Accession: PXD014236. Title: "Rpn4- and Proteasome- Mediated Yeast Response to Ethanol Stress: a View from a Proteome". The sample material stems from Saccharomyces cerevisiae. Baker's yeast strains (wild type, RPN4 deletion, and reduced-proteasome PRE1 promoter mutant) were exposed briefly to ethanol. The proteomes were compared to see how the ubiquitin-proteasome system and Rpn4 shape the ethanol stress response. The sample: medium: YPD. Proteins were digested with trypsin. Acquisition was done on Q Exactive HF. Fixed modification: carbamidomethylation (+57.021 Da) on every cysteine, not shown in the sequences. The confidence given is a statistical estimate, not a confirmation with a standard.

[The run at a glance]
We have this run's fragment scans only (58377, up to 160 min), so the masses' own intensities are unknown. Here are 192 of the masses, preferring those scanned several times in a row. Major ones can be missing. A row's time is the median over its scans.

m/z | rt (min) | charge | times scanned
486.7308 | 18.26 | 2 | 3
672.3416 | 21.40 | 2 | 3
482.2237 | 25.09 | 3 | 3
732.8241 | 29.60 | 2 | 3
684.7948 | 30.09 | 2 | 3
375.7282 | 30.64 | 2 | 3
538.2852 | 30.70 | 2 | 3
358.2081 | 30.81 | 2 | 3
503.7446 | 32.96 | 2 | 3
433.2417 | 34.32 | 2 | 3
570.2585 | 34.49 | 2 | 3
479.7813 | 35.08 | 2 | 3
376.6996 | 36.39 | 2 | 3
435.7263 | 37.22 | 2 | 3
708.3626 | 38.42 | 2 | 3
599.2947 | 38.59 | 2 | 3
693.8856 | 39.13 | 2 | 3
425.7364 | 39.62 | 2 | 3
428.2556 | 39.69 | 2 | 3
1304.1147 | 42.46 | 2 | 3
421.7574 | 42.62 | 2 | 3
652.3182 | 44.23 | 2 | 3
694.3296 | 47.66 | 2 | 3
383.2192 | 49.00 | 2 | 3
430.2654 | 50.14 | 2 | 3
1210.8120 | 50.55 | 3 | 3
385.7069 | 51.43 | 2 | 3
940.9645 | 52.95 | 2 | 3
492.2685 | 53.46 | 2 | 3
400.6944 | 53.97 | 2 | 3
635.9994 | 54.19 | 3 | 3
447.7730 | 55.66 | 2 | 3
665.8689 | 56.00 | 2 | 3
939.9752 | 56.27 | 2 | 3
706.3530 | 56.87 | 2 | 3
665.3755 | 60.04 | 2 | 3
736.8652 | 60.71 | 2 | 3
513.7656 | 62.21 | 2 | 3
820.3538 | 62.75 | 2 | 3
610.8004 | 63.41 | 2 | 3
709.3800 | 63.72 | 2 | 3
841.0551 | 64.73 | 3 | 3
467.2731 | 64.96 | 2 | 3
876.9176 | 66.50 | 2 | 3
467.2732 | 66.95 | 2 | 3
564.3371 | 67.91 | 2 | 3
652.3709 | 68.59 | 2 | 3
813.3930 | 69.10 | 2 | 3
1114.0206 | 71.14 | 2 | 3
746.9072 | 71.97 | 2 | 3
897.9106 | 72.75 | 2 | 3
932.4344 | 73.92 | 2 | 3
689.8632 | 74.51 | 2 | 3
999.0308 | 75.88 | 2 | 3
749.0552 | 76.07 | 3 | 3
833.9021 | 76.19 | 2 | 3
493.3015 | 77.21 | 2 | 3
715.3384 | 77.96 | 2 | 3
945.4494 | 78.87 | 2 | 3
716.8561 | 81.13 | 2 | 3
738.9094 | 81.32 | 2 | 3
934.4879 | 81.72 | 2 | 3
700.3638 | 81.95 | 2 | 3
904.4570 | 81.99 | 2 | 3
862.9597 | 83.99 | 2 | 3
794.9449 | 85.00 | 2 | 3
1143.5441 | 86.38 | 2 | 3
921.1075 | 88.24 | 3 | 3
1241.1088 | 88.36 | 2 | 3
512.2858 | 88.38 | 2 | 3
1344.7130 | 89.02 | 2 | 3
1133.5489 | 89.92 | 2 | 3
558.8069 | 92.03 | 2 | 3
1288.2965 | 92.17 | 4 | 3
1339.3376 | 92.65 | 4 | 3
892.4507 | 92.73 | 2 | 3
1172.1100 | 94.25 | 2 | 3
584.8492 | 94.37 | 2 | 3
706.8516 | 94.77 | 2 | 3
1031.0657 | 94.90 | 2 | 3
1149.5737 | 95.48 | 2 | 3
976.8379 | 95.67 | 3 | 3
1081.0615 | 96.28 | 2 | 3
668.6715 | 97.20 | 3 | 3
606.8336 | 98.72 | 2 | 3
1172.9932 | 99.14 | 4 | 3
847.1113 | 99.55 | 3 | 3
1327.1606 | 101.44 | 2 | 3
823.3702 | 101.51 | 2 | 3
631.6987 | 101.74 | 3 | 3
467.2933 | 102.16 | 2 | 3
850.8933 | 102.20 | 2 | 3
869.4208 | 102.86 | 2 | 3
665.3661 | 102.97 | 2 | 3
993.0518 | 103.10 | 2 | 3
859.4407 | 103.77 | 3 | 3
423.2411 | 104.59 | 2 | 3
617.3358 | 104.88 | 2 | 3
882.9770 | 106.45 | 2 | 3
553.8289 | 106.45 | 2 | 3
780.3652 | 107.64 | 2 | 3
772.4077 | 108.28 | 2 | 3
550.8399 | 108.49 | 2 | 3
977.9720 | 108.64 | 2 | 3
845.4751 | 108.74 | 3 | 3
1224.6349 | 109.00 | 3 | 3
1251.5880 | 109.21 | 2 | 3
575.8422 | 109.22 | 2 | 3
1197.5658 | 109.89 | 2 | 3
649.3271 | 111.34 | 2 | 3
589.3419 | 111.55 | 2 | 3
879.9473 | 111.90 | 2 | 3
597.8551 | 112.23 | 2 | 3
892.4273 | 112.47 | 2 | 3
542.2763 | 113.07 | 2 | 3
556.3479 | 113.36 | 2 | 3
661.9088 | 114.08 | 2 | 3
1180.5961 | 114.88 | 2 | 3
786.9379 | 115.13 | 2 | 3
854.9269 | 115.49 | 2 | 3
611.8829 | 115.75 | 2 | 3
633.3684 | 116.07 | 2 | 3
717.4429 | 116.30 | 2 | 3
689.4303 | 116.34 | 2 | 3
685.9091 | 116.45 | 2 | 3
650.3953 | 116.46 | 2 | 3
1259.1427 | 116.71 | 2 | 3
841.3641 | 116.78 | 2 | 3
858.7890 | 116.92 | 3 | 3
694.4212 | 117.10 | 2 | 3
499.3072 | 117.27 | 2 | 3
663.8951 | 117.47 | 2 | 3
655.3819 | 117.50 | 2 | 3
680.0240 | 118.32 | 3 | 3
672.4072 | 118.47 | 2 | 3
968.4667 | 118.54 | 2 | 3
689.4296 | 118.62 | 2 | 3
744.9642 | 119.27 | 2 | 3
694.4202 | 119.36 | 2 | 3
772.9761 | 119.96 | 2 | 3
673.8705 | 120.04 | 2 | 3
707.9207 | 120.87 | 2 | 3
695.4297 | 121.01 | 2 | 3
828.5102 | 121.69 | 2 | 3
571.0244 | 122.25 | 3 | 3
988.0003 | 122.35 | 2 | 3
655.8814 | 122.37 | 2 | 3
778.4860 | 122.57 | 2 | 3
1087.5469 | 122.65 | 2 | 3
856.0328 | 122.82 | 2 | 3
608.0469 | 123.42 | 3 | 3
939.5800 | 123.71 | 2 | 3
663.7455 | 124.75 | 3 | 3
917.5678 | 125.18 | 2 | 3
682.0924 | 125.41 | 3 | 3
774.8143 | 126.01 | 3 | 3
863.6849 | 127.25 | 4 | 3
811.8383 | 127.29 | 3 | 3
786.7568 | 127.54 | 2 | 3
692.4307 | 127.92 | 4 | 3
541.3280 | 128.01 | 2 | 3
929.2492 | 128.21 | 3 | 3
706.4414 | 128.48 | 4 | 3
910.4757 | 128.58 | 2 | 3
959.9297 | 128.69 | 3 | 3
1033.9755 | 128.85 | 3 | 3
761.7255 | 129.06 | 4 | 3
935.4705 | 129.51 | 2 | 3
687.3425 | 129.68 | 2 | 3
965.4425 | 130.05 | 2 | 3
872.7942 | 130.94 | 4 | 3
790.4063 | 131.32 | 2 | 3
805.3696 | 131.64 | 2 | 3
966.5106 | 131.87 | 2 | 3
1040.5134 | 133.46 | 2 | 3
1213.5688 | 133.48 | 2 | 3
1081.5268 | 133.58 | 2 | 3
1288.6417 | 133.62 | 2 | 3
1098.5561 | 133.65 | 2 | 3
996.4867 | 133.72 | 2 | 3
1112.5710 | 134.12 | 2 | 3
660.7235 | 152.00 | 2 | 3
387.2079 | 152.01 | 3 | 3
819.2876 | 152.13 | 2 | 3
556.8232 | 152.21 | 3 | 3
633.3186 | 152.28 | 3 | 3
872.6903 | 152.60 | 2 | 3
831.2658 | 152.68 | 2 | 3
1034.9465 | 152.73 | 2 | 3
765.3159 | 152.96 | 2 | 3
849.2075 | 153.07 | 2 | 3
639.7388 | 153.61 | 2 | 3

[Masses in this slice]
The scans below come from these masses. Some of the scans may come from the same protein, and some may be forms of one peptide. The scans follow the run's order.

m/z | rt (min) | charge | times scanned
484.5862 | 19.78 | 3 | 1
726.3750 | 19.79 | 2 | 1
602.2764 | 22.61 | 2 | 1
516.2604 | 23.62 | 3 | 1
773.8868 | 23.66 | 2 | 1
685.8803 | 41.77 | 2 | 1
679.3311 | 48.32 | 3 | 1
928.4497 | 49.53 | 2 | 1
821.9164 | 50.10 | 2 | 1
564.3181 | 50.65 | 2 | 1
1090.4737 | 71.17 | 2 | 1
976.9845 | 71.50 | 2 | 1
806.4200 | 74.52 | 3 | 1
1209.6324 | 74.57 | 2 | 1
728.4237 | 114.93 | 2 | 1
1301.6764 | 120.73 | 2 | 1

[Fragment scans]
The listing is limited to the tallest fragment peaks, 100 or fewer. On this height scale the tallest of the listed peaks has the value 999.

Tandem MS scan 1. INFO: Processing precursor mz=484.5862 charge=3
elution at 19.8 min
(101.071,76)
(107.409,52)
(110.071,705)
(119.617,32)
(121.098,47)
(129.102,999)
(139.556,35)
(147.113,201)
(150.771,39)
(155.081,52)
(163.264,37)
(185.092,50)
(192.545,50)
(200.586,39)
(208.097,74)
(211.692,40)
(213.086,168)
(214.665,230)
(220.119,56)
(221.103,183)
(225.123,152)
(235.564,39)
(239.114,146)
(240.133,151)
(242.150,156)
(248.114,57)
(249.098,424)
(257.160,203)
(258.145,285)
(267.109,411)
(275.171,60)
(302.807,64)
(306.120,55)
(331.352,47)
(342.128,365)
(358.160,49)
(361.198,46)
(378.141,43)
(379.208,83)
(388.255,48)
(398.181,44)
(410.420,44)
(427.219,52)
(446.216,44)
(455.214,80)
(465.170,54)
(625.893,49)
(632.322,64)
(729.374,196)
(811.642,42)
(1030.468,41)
Plausible peptides:
#1 LQHESKPDEIQK: near certain, 99%
Protein: Heat shock protein 78, mitochondrial (HSP78, P33416)
Identified fragments: 101.071 immonium Q, 110.071 immonium H, 129.102 y1-H2O, 147.113 y1, 225.123 b2-NH3, 242.150 b2, 257.160 y2-H2O, 258.145 y2-NH3, 275.171 y2, 342.128 int PDE, 358.160 int DEI, 361.198 b3-H2O, 379.208 b3, 388.255 y3, 455.214 int PDEI, 632.322 y5, 729.374 y6

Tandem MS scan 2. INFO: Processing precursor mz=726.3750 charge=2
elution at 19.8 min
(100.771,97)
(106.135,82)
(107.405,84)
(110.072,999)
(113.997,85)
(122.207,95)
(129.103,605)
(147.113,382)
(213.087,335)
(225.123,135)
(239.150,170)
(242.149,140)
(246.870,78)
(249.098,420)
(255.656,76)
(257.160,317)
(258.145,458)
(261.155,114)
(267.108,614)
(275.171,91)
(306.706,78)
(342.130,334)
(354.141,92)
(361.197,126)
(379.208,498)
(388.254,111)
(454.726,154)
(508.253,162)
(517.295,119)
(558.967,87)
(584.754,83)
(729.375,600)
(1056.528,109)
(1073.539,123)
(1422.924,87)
Same neutral mass as scan 1, in a different charge state and at about the same time. Recurring here: scan 1's b2, b3, y1, y2, y3 and y6.
Plausible peptides:
#1 LQHESKPDEIQK: near certain, 99%
Protein: Heat shock protein 78, mitochondrial (HSP78, P33416)
Identified fragments: 110.072 immonium H, 129.103 y1-H2O, 147.113 y1, 213.087 int PD, 225.123 b2-NH3, 242.149 b2, 249.098 int HE-H2O, 257.160 y2-H2O, 258.145 y2-NH3, 267.108 int HE, 275.171 y2, 342.130 int PDE, 354.141 int HES, 361.197 b3-H2O, 379.208 b3, 388.254 y3, 508.253 b4, 517.295 y4, 729.375 y6, 1056.528 y9-NH3, 1073.539 y9

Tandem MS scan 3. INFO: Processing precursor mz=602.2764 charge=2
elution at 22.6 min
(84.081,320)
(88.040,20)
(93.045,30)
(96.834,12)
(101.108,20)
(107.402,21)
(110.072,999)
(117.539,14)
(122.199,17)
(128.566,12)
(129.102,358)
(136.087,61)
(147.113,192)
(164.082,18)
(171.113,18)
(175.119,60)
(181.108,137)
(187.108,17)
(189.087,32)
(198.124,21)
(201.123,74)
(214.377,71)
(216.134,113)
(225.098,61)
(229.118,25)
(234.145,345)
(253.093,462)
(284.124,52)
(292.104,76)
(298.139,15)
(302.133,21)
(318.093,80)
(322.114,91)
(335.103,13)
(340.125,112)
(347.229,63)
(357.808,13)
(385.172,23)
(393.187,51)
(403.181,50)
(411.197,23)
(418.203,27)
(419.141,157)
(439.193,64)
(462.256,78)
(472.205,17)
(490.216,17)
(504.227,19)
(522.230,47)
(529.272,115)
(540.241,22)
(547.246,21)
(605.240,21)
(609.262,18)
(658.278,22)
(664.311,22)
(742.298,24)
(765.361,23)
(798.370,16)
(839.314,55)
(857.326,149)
Plausible peptides:
#1 HDSVTSDDISK: near certain, 99%
Protein: Heat shock protein 78, mitochondrial (HSP78, P33416)
Identified fragments: 84.081 immonium K-NH3, 88.040 immonium D, 101.108 immonium K, 110.072 immonium H, 129.102 y1-H2O, 147.113 y1, 187.108 int SV, 189.087 int TS, 201.123 int VT, 216.134 y2-H2O, 225.098 a2, 229.118 int DI, 234.145 y2, 253.093 b2, 284.124 int DSV-H2O, 302.133 int DSV, 318.093 int SDD, 322.114 b3-H2O, 340.125 b3, 347.229 y3, 403.181 int DSVT, 411.197 a4, 419.141 int TSDD, 439.193 b4, 462.256 y4, 522.230 b5-H2O, 540.241 b5, 609.262 b6-H2O, 664.311 y6, 742.298 b7, 765.361 y7, 839.314 b8-H2O, 857.326 b8

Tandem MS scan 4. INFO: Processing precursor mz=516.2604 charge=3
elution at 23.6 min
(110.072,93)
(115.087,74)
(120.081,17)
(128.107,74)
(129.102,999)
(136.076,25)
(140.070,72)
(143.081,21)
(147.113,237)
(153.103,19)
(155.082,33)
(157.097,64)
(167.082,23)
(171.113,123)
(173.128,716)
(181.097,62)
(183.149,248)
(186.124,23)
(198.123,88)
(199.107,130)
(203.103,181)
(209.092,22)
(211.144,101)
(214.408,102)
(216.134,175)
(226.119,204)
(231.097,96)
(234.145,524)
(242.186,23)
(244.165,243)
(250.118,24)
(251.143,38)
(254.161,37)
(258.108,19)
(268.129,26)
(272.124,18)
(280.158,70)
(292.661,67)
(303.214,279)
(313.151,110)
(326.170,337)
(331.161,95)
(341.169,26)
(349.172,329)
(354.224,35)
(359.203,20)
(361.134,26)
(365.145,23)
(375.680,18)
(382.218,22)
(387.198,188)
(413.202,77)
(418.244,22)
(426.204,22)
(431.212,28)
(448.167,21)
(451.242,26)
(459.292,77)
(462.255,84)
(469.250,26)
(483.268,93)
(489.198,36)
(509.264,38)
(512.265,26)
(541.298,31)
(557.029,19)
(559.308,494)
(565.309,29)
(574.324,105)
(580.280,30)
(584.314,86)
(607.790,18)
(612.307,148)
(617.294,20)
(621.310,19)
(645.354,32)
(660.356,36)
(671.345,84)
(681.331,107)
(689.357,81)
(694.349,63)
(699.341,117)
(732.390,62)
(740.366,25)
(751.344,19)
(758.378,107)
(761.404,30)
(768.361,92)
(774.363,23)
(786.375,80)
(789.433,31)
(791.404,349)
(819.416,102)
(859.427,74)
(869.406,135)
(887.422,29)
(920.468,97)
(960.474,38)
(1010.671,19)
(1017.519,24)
Plausible peptides:
#1 TERPQSSTTPIDSK: near certain, 99%
Protein: Serine/threonine-protein phosphatase 2B catalytic subunit A2 (CMP2, P14747)
Identified fragments: 129.102 y1-H2O, 147.113 y1, 203.103 a2, 216.134 y2-H2O, 231.097 b2, 234.145 y2, 280.158 y5++, 313.151 int PQS, 326.170 int PID, 331.161 y3-H2O, 341.169 b6-H2O++, 349.172 y3, 359.203 a3, 382.218 int RPQ, 387.198 b3, 413.202 int PIDS, 462.255 y4, 469.250 int RPQS, 541.298 y5-H2O, 559.308 y5, 584.314 a5, 612.307 b5, 660.356 y6, 671.345 a6, 681.331 b6-H2O, 699.341 b6, 758.378 a7, 761.404 y7, 768.361 b7-H2O, 786.375 b7, 859.427 a8, 869.406 b8-H2O, 887.422 b8

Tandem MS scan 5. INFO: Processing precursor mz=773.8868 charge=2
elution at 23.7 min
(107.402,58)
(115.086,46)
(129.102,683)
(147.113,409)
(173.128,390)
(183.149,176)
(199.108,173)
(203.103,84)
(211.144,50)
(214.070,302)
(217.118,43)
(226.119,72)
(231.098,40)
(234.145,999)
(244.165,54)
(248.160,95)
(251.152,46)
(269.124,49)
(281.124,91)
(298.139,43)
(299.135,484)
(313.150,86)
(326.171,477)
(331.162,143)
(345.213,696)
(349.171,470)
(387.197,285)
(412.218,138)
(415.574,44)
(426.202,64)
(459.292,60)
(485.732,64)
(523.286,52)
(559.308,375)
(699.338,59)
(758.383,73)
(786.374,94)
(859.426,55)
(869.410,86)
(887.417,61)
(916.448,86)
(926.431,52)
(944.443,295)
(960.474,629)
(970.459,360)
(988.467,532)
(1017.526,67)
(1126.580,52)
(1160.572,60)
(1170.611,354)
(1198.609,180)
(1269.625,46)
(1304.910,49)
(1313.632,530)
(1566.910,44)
The same neutral mass as scan 4, in a different charge state and at about the same time. Recurring here: that scan's b3, b6, b7, b8, y1, y2, y3 and y5.
Plausible peptides:
#1 TERPQSSTTPIDSK: near certain, 99%
Protein: Serine/threonine-protein phosphatase 2B catalytic subunit A2 (CMP2, P14747)
Identified fragments: 129.102 y1-H2O, 147.113 y1, 183.149 int PI-CO, 199.108 int TP, 203.103 a2, 211.144 int PI, 217.118 y2-NH3, 226.119 int PQ, 231.098 b2, 234.145 y2, 313.150 int PQS, 326.171 int PID, 331.162 y3-H2O, 349.171 y3, 387.197 b3, 485.732 b9-H2O++, 559.308 y5, 699.338 b6, 758.383 a7, 786.374 b7, 859.426 a8, 869.410 b8-H2O, 887.417 b8, 960.474 a9, 970.459 b9-H2O, 988.467 b9, 1160.572 y11, 1170.611 a11, 1198.609 b11, 1313.632 b12

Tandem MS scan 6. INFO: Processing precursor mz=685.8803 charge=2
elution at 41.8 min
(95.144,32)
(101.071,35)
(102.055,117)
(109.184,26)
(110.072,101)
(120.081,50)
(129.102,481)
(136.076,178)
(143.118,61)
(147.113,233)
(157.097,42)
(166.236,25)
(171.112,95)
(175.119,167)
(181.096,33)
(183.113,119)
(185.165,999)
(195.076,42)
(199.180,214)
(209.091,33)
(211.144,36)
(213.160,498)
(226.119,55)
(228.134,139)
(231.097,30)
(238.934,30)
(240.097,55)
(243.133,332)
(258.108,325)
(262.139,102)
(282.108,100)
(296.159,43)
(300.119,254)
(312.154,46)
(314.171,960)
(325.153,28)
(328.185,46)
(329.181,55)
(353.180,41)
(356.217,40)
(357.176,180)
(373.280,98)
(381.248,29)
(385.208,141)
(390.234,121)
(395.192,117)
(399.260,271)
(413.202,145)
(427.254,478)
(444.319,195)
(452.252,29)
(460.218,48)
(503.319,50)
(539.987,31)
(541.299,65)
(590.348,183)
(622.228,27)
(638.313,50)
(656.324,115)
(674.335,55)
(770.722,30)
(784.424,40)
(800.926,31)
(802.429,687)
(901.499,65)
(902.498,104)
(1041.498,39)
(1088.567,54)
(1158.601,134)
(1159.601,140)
Plausible peptides:
#1 IVAGEVPDSLKDK: near certain, 99%
Protein: Heat shock protein 78, mitochondrial (HSP78, P33416)
Identified fragments: 102.055 immonium E, 129.102 y1-H2O, 147.113 y1, 185.165 a2, 213.160 b2, 228.134 int VAG, 240.097 int AGE-H2O, 258.108 int AGE, 262.139 y2, 282.108 int PDS-H2O, 300.119 int PDS, 312.154 int VPD, 357.176 int VAGE, 390.234 y3, 413.202 int PDSL, 452.252 b5-H2O, 503.319 y4, 541.299 int PDSLK, 590.348 y5, 656.324 int PDSLKD, 784.424 y7-H2O, 802.429 y7, 901.499 y8, 1158.601 y11, 1159.601 y11 M+1

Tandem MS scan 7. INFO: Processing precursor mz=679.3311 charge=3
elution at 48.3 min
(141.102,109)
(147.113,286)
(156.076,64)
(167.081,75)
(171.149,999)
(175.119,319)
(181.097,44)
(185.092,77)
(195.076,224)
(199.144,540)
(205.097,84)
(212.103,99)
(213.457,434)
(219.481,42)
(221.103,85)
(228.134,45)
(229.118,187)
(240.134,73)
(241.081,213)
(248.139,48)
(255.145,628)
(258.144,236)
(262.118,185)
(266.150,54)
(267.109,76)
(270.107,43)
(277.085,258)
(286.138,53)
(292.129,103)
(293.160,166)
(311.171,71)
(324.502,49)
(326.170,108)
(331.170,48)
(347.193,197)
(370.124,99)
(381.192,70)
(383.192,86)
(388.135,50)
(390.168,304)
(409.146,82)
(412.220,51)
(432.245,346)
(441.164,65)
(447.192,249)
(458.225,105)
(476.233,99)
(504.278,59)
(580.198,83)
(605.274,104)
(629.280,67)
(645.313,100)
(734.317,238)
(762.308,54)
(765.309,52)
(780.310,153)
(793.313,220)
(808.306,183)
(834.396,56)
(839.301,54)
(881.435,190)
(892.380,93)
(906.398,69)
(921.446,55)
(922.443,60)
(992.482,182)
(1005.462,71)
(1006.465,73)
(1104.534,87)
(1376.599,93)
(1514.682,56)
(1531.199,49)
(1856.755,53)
Plausible peptides:
#1 VVLPNHEEGEVVEEEAEK: very likely, 90%
Protein: Heat shock protein 78, mitochondrial (HSP78, P33416)
Identified fragments: 147.113 y1, 171.149 a2, 199.144 b2, 258.144 y2-H2O, 286.138 int GEV, 347.193 y3, 370.124 int EEE-H2O, 388.135 int EEE, 458.225 y4-H2O, 476.233 y4, 605.274 y5, 734.317 y6, 1104.534 b10, 1376.599 y12

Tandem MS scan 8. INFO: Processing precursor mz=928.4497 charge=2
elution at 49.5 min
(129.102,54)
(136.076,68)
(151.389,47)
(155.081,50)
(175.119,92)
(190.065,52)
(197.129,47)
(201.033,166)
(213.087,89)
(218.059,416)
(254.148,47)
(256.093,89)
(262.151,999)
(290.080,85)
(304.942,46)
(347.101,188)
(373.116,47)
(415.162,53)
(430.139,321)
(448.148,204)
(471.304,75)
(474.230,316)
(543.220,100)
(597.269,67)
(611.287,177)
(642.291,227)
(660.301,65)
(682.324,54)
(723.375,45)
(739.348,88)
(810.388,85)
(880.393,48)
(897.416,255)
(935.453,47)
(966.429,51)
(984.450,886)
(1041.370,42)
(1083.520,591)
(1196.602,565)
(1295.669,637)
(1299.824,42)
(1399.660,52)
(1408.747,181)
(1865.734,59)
Plausible peptides:
#1 GCETIVLVSSAGAHPDSR: near certain, 99%
Protein: Protein FMP52, mitochondrial (FMP52, P40008)
Identified fragments: 175.119 y1, 190.065 a2, 213.087 int PD, 218.059 b2, 262.151 y2, 290.080 int CE, 347.101 b3, 430.139 b4-H2O, 448.148 b4, 474.230 y4, 543.220 b5-H2O, 611.287 y5, 642.291 b6-H2O, 660.301 b6, 682.324 y6, 739.348 y7, 810.388 y8, 880.393 y9-NH3, 897.416 y9, 966.429 y10-H2O, 984.450 y10, 1083.520 y11, 1196.602 y12, 1295.669 y13, 1408.747 y14

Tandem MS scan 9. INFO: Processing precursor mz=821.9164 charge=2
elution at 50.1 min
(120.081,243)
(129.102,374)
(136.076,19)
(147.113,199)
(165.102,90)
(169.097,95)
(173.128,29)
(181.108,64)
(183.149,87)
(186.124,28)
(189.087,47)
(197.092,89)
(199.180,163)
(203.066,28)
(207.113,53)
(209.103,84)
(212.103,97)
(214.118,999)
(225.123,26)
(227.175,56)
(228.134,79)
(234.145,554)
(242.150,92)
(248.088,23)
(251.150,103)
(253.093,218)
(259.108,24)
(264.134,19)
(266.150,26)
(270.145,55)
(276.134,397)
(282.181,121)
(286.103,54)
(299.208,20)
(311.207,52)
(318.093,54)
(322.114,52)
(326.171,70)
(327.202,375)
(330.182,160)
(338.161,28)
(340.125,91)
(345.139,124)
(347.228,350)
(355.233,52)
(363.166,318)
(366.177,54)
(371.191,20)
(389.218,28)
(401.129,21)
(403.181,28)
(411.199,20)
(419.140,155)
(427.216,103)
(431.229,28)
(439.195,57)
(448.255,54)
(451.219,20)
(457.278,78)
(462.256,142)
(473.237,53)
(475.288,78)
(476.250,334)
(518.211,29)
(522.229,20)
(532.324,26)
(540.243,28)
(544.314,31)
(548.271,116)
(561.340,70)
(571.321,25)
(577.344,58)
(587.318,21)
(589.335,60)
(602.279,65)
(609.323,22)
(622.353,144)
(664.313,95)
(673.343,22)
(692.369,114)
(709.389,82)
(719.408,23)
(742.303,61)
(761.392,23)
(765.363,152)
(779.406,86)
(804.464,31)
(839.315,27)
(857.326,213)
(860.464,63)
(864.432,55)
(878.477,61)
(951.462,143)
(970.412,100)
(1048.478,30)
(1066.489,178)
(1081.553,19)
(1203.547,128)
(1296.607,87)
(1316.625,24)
Relative to scan 3, the neutral mass is about 439.28 Da heavier. Shared peaks include that scan's y1, y2, y3, y4, y6 and y7. Moved by the same mass: that scan's b2 to 692.369 (b6 here), b3 to 779.406 (b7 here), b4 to 878.477 (b8 here), b8 to 1296.607 (b12 here).
Plausible peptides:
#1 VNLLHDSVTSDDISK: near certain, 99%
Protein: Heat shock protein 78, mitochondrial (HSP78, P33416)
Identified fragments: 129.102 y1-H2O, 147.113 y1, 186.124 a2, 189.087 int TS, 197.092 b2-NH3, 199.180 int LL-CO, 203.066 int DS, 214.118 b2, 227.175 int LL, 228.134 int NL, 234.145 y2, 251.150 int LH, 253.093 int HD, 299.208 a3, 318.093 int SDD, 322.114 int HDS-H2O, 327.202 b3, 340.125 int HDS, 347.228 y3, 366.177 int LHD, 403.181 int DSVT, 419.140 int TSDD, 431.229 b8-NH3++, 439.195 int HDSV, 462.256 y4, 577.344 b5, 602.279 y11++, 664.313 y6, 692.369 b6, 761.392 b7-H2O, 765.363 y7, 779.406 b7, 860.464 b8-H2O, 864.432 y8, 878.477 b8, 951.462 y9, 1048.478 y10-H2O, 1066.489 y10, 1203.547 y11, 1296.607 b12, 1316.625 y12

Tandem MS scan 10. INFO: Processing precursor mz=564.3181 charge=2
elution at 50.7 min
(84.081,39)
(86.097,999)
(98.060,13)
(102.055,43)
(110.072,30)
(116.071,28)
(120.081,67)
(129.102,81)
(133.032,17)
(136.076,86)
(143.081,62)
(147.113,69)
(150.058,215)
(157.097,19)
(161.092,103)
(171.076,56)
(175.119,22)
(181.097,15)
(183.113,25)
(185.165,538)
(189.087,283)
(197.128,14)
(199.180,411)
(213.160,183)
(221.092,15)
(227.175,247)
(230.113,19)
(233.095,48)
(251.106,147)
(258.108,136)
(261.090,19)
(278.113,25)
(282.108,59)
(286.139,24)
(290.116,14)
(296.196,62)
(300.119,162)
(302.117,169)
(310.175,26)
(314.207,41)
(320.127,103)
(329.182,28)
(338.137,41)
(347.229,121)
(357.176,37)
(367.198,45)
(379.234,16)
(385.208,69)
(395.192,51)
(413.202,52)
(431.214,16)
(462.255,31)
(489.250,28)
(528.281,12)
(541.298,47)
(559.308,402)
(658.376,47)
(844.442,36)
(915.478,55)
Relative to scan 6, the neutral mass is about 243.12 Da lighter. Shared peaks include that scan's b2 and y1. Shifted by that mass: scan 6's y5 to 347.229 (y3 here), y7 to 559.308 (y5 here), y8 to 658.376 (y6 here), y11 to 915.478 (y9 here).
Plausible peptides:
#1 IVAGEVPDSLK: near certain, 99%
Protein: Heat shock protein 78, mitochondrial (HSP78, P33416)
Identified fragments: 84.081 immonium K-NH3, 86.097 immonium L/I, 102.055 immonium E, 129.102 y1-H2O, 147.113 y1, 185.165 a2, 197.128 int VP, 213.160 b2, 258.108 int AGE, 282.108 int PDS-H2O, 286.139 int GEV, 300.119 int PDS, 347.229 y3, 357.176 int VAGE, 385.208 y7-H2O++, 413.202 int PDSL, 462.255 y4, 541.298 y5-H2O, 559.308 y5, 658.376 y6, 844.442 y8, 915.478 y9

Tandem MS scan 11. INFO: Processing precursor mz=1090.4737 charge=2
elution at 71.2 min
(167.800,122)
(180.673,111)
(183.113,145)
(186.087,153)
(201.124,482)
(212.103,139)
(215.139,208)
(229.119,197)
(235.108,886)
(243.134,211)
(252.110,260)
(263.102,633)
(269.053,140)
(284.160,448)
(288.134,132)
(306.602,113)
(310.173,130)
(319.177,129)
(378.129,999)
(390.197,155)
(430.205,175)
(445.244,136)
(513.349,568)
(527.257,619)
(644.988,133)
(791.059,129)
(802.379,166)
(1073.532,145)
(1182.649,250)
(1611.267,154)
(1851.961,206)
Plausible peptides:
#1 DFDIEDEENASLFQHNEK: very likely, 90%
Protein: Protein BFR2 (BFR2, Q06631)
Identified fragments: 183.113 int SL-H2O, 186.087 int NA, 201.124 int SL, 215.139 int IE-CO, 229.119 int DI, 235.108 a2, 243.134 int IE, 252.110 int HN, 263.102 b2, 378.129 b3, 390.197 y3, 527.257 y4, 802.379 y6, 1073.532 y9

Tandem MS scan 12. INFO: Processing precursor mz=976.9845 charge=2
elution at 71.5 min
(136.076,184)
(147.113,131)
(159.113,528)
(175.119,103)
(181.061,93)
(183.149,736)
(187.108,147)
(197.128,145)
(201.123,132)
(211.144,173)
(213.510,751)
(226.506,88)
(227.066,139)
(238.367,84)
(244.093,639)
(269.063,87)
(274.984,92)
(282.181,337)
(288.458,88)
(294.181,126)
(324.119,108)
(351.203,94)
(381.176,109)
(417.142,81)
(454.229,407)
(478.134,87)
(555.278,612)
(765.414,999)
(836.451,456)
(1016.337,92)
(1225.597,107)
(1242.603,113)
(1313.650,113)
Plausible peptides:
#1 SVQDPIANYEAPITSGYK: very likely, 90%
Protein: Protein BFR2 (BFR2, Q06631)
Identified fragments: 136.076 immonium Y, 147.113 y1, 159.113 a2, 183.149 int PI-CO, 187.108 b2, 211.144 int PI, 244.093 int QD, 282.181 int PIA, 454.229 y4, 555.278 y5, 765.414 y7, 836.451 y8, 1242.603 y11

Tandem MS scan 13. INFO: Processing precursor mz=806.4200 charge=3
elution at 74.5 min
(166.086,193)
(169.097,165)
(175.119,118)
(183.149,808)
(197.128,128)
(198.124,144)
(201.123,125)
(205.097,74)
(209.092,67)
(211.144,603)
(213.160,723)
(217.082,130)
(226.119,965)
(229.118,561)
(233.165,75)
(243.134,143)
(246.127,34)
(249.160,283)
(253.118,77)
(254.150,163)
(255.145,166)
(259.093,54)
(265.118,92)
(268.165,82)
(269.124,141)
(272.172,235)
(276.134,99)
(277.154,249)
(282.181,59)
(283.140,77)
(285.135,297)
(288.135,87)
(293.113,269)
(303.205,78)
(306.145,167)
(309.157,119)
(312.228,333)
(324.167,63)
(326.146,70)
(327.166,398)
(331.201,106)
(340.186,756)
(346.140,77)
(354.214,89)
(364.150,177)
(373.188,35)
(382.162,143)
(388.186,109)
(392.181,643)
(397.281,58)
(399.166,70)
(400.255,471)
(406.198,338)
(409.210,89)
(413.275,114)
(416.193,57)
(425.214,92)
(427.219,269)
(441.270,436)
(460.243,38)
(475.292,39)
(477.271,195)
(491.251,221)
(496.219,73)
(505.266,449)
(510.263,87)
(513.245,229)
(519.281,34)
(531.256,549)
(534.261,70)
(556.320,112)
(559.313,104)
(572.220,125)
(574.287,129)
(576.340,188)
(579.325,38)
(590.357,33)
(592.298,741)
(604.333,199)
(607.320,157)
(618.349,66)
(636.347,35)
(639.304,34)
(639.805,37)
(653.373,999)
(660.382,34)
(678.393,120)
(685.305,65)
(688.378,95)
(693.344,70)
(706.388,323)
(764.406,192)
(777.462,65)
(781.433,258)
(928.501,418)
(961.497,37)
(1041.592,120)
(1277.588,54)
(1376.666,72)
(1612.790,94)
Plausible peptides:
#1 VPAITSHVPTDEELFQPNGIPR: near certain, 99%
Protein: Serine/threonine-protein phosphatase 2B catalytic subunit A2 (CMP2, P14747)
Identified fragments: 175.119 y1, 197.128 b2, 255.145 y2-NH3, 268.165 b3, 272.172 y2, 556.320 y5, 636.347 y6-NH3, 653.373 y6, 678.393 a7, 688.378 b7-H2O, 706.388 b7, 764.406 y7-NH3, 781.433 y7, 928.501 y8, 1041.592 y9, 1376.666 b13, 1612.790 y14

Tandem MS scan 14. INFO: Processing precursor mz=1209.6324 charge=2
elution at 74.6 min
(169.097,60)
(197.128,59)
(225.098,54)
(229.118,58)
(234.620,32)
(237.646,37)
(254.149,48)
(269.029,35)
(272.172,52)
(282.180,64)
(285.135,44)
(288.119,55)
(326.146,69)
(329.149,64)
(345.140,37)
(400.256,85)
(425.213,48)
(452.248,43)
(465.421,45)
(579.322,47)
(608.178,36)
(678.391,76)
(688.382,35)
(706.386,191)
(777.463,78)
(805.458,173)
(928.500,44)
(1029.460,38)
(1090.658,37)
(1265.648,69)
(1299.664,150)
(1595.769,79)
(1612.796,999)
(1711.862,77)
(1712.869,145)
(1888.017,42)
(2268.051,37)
Plausible peptides:
#1 VPAITSHVPTDEELFQPNGIPR as its M+1 isotope: very likely, 90%
Protein: Serine/threonine-protein phosphatase 2B catalytic subunit A2 (CMP2, P14747)
Identified fragments: 169.097 int PA, 197.128 b2, 225.098 int SH, 272.172 y2, 282.180 int PAI, 326.146 int TSH, 425.213 int TSHV, 678.391 a7, 688.382 b7-H2O, 706.386 b7, 777.463 a8, 805.458 b8, 928.500 y8, 1299.664 y11, 1595.769 y14-NH3, 1612.796 y14, 1711.862 y15, 1712.869 y15 M+1

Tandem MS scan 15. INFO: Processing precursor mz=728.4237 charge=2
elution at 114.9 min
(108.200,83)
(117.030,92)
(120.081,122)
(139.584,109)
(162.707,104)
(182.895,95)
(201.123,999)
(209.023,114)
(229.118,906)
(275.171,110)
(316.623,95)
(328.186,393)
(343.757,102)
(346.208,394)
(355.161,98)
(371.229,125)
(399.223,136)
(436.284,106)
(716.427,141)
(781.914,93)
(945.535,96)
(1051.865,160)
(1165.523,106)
Plausible peptides:
#1 DLVALDLGSLIAGAK: very likely, 90%
Protein: Heat shock protein 78, mitochondrial (HSP78, P33416)
Identified fragments: 201.123 a2, 229.118 b2, 275.171 y3, 328.186 b3, 346.208 y4, 371.229 a4, 399.223 b4, 716.427 y8

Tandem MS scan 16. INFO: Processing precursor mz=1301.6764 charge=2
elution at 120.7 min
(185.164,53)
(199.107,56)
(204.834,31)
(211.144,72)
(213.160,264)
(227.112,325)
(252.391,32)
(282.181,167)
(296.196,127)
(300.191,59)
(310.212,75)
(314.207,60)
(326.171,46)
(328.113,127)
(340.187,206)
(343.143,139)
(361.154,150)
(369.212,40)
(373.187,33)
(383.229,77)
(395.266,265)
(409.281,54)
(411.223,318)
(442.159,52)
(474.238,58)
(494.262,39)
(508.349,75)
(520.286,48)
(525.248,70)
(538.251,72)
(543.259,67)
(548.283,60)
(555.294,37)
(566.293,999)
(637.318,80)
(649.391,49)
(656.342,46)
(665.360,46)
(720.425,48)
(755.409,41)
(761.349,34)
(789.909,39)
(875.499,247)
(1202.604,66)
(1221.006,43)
Plausible peptides:
#1 VLLSICSLLTDANPDDPLVPEIAH: very likely, 90%
Protein: Ubiquitin-conjugating enzyme E2 4 (UBC4, P15731)
Identified fragments: 185.164 a2, 211.144 int PL, 213.160 b2, 227.112 y2, 296.196 int LLS-H2O, 310.212 int PLV, 314.207 int LLS, 326.171 int DPL, 328.113 int PDD, 340.187 int PEI, 343.143 int SIC-H2O, 361.154 int SIC, 395.266 b4-H2O, 411.223 int PEIA, 442.159 int NPDD, 474.238 int LSIC, 508.349 b5-H2O, 538.251 int PDDPL, 548.283 y5-H2O, 566.293 y5, 637.318 int PDDPLV, 649.391 int PLVPEI, 665.360 y6, 755.409 b7-H2O, 875.499 y8, 1202.604 y11

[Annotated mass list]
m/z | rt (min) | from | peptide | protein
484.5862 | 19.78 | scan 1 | LQHESKPDEIQK | HSP78
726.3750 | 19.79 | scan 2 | LQHESKPDEIQK | HSP78
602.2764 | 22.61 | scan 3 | HDSVTSDDISK | HSP78
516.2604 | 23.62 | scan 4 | TERPQSSTTPIDSK | CMP2
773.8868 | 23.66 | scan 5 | TERPQSSTTPIDSK | CMP2
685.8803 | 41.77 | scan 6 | IVAGEVPDSLKDK | HSP78
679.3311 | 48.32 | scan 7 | VVLPNHEEGEVVEEEAEK | HSP78
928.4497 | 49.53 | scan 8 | GCETIVLVSSAGAHPDSR | FMP52
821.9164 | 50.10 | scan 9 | VNLLHDSVTSDDISK | HSP78
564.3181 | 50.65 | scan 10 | IVAGEVPDSLK | HSP78
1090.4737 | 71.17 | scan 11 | DFDIEDEENASLFQHNEK | BFR2
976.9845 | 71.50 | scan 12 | SVQDPIANYEAPITSGYK | BFR2
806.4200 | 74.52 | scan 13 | VPAITSHVPTDEELFQPNGIPR | CMP2
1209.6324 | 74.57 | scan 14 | VPAITSHVPTDEELFQPNGIPR as its M+1 isotope | CMP2
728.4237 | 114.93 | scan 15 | DLVALDLGSLIAGAK | HSP78
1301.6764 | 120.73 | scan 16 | VLLSICSLLTDANPDDPLVPEIAH | UBC4

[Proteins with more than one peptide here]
- Scans 1, 2, 3, 6, 7, 9, 10 and 15: 7 peptides of Heat shock protein 78, mitochondrial (HSP78, P33416). These scans cover residues 160-187, 338-349, 460-474 and 794-811 of its 811 residues.
- Scans 4, 5, 13 and 14: 2 peptides of Serine/threonine-protein phosphatase 2B catalytic subunit A2 (CMP2, P14747). These scans cover residues 23-36 and 75-96 of its 604 residues.
- Scans 11 and 12: 2 peptides of Protein BFR2 (BFR2, Q06631). These scans cover residues 20-37 and 467-484 of its 534 residues.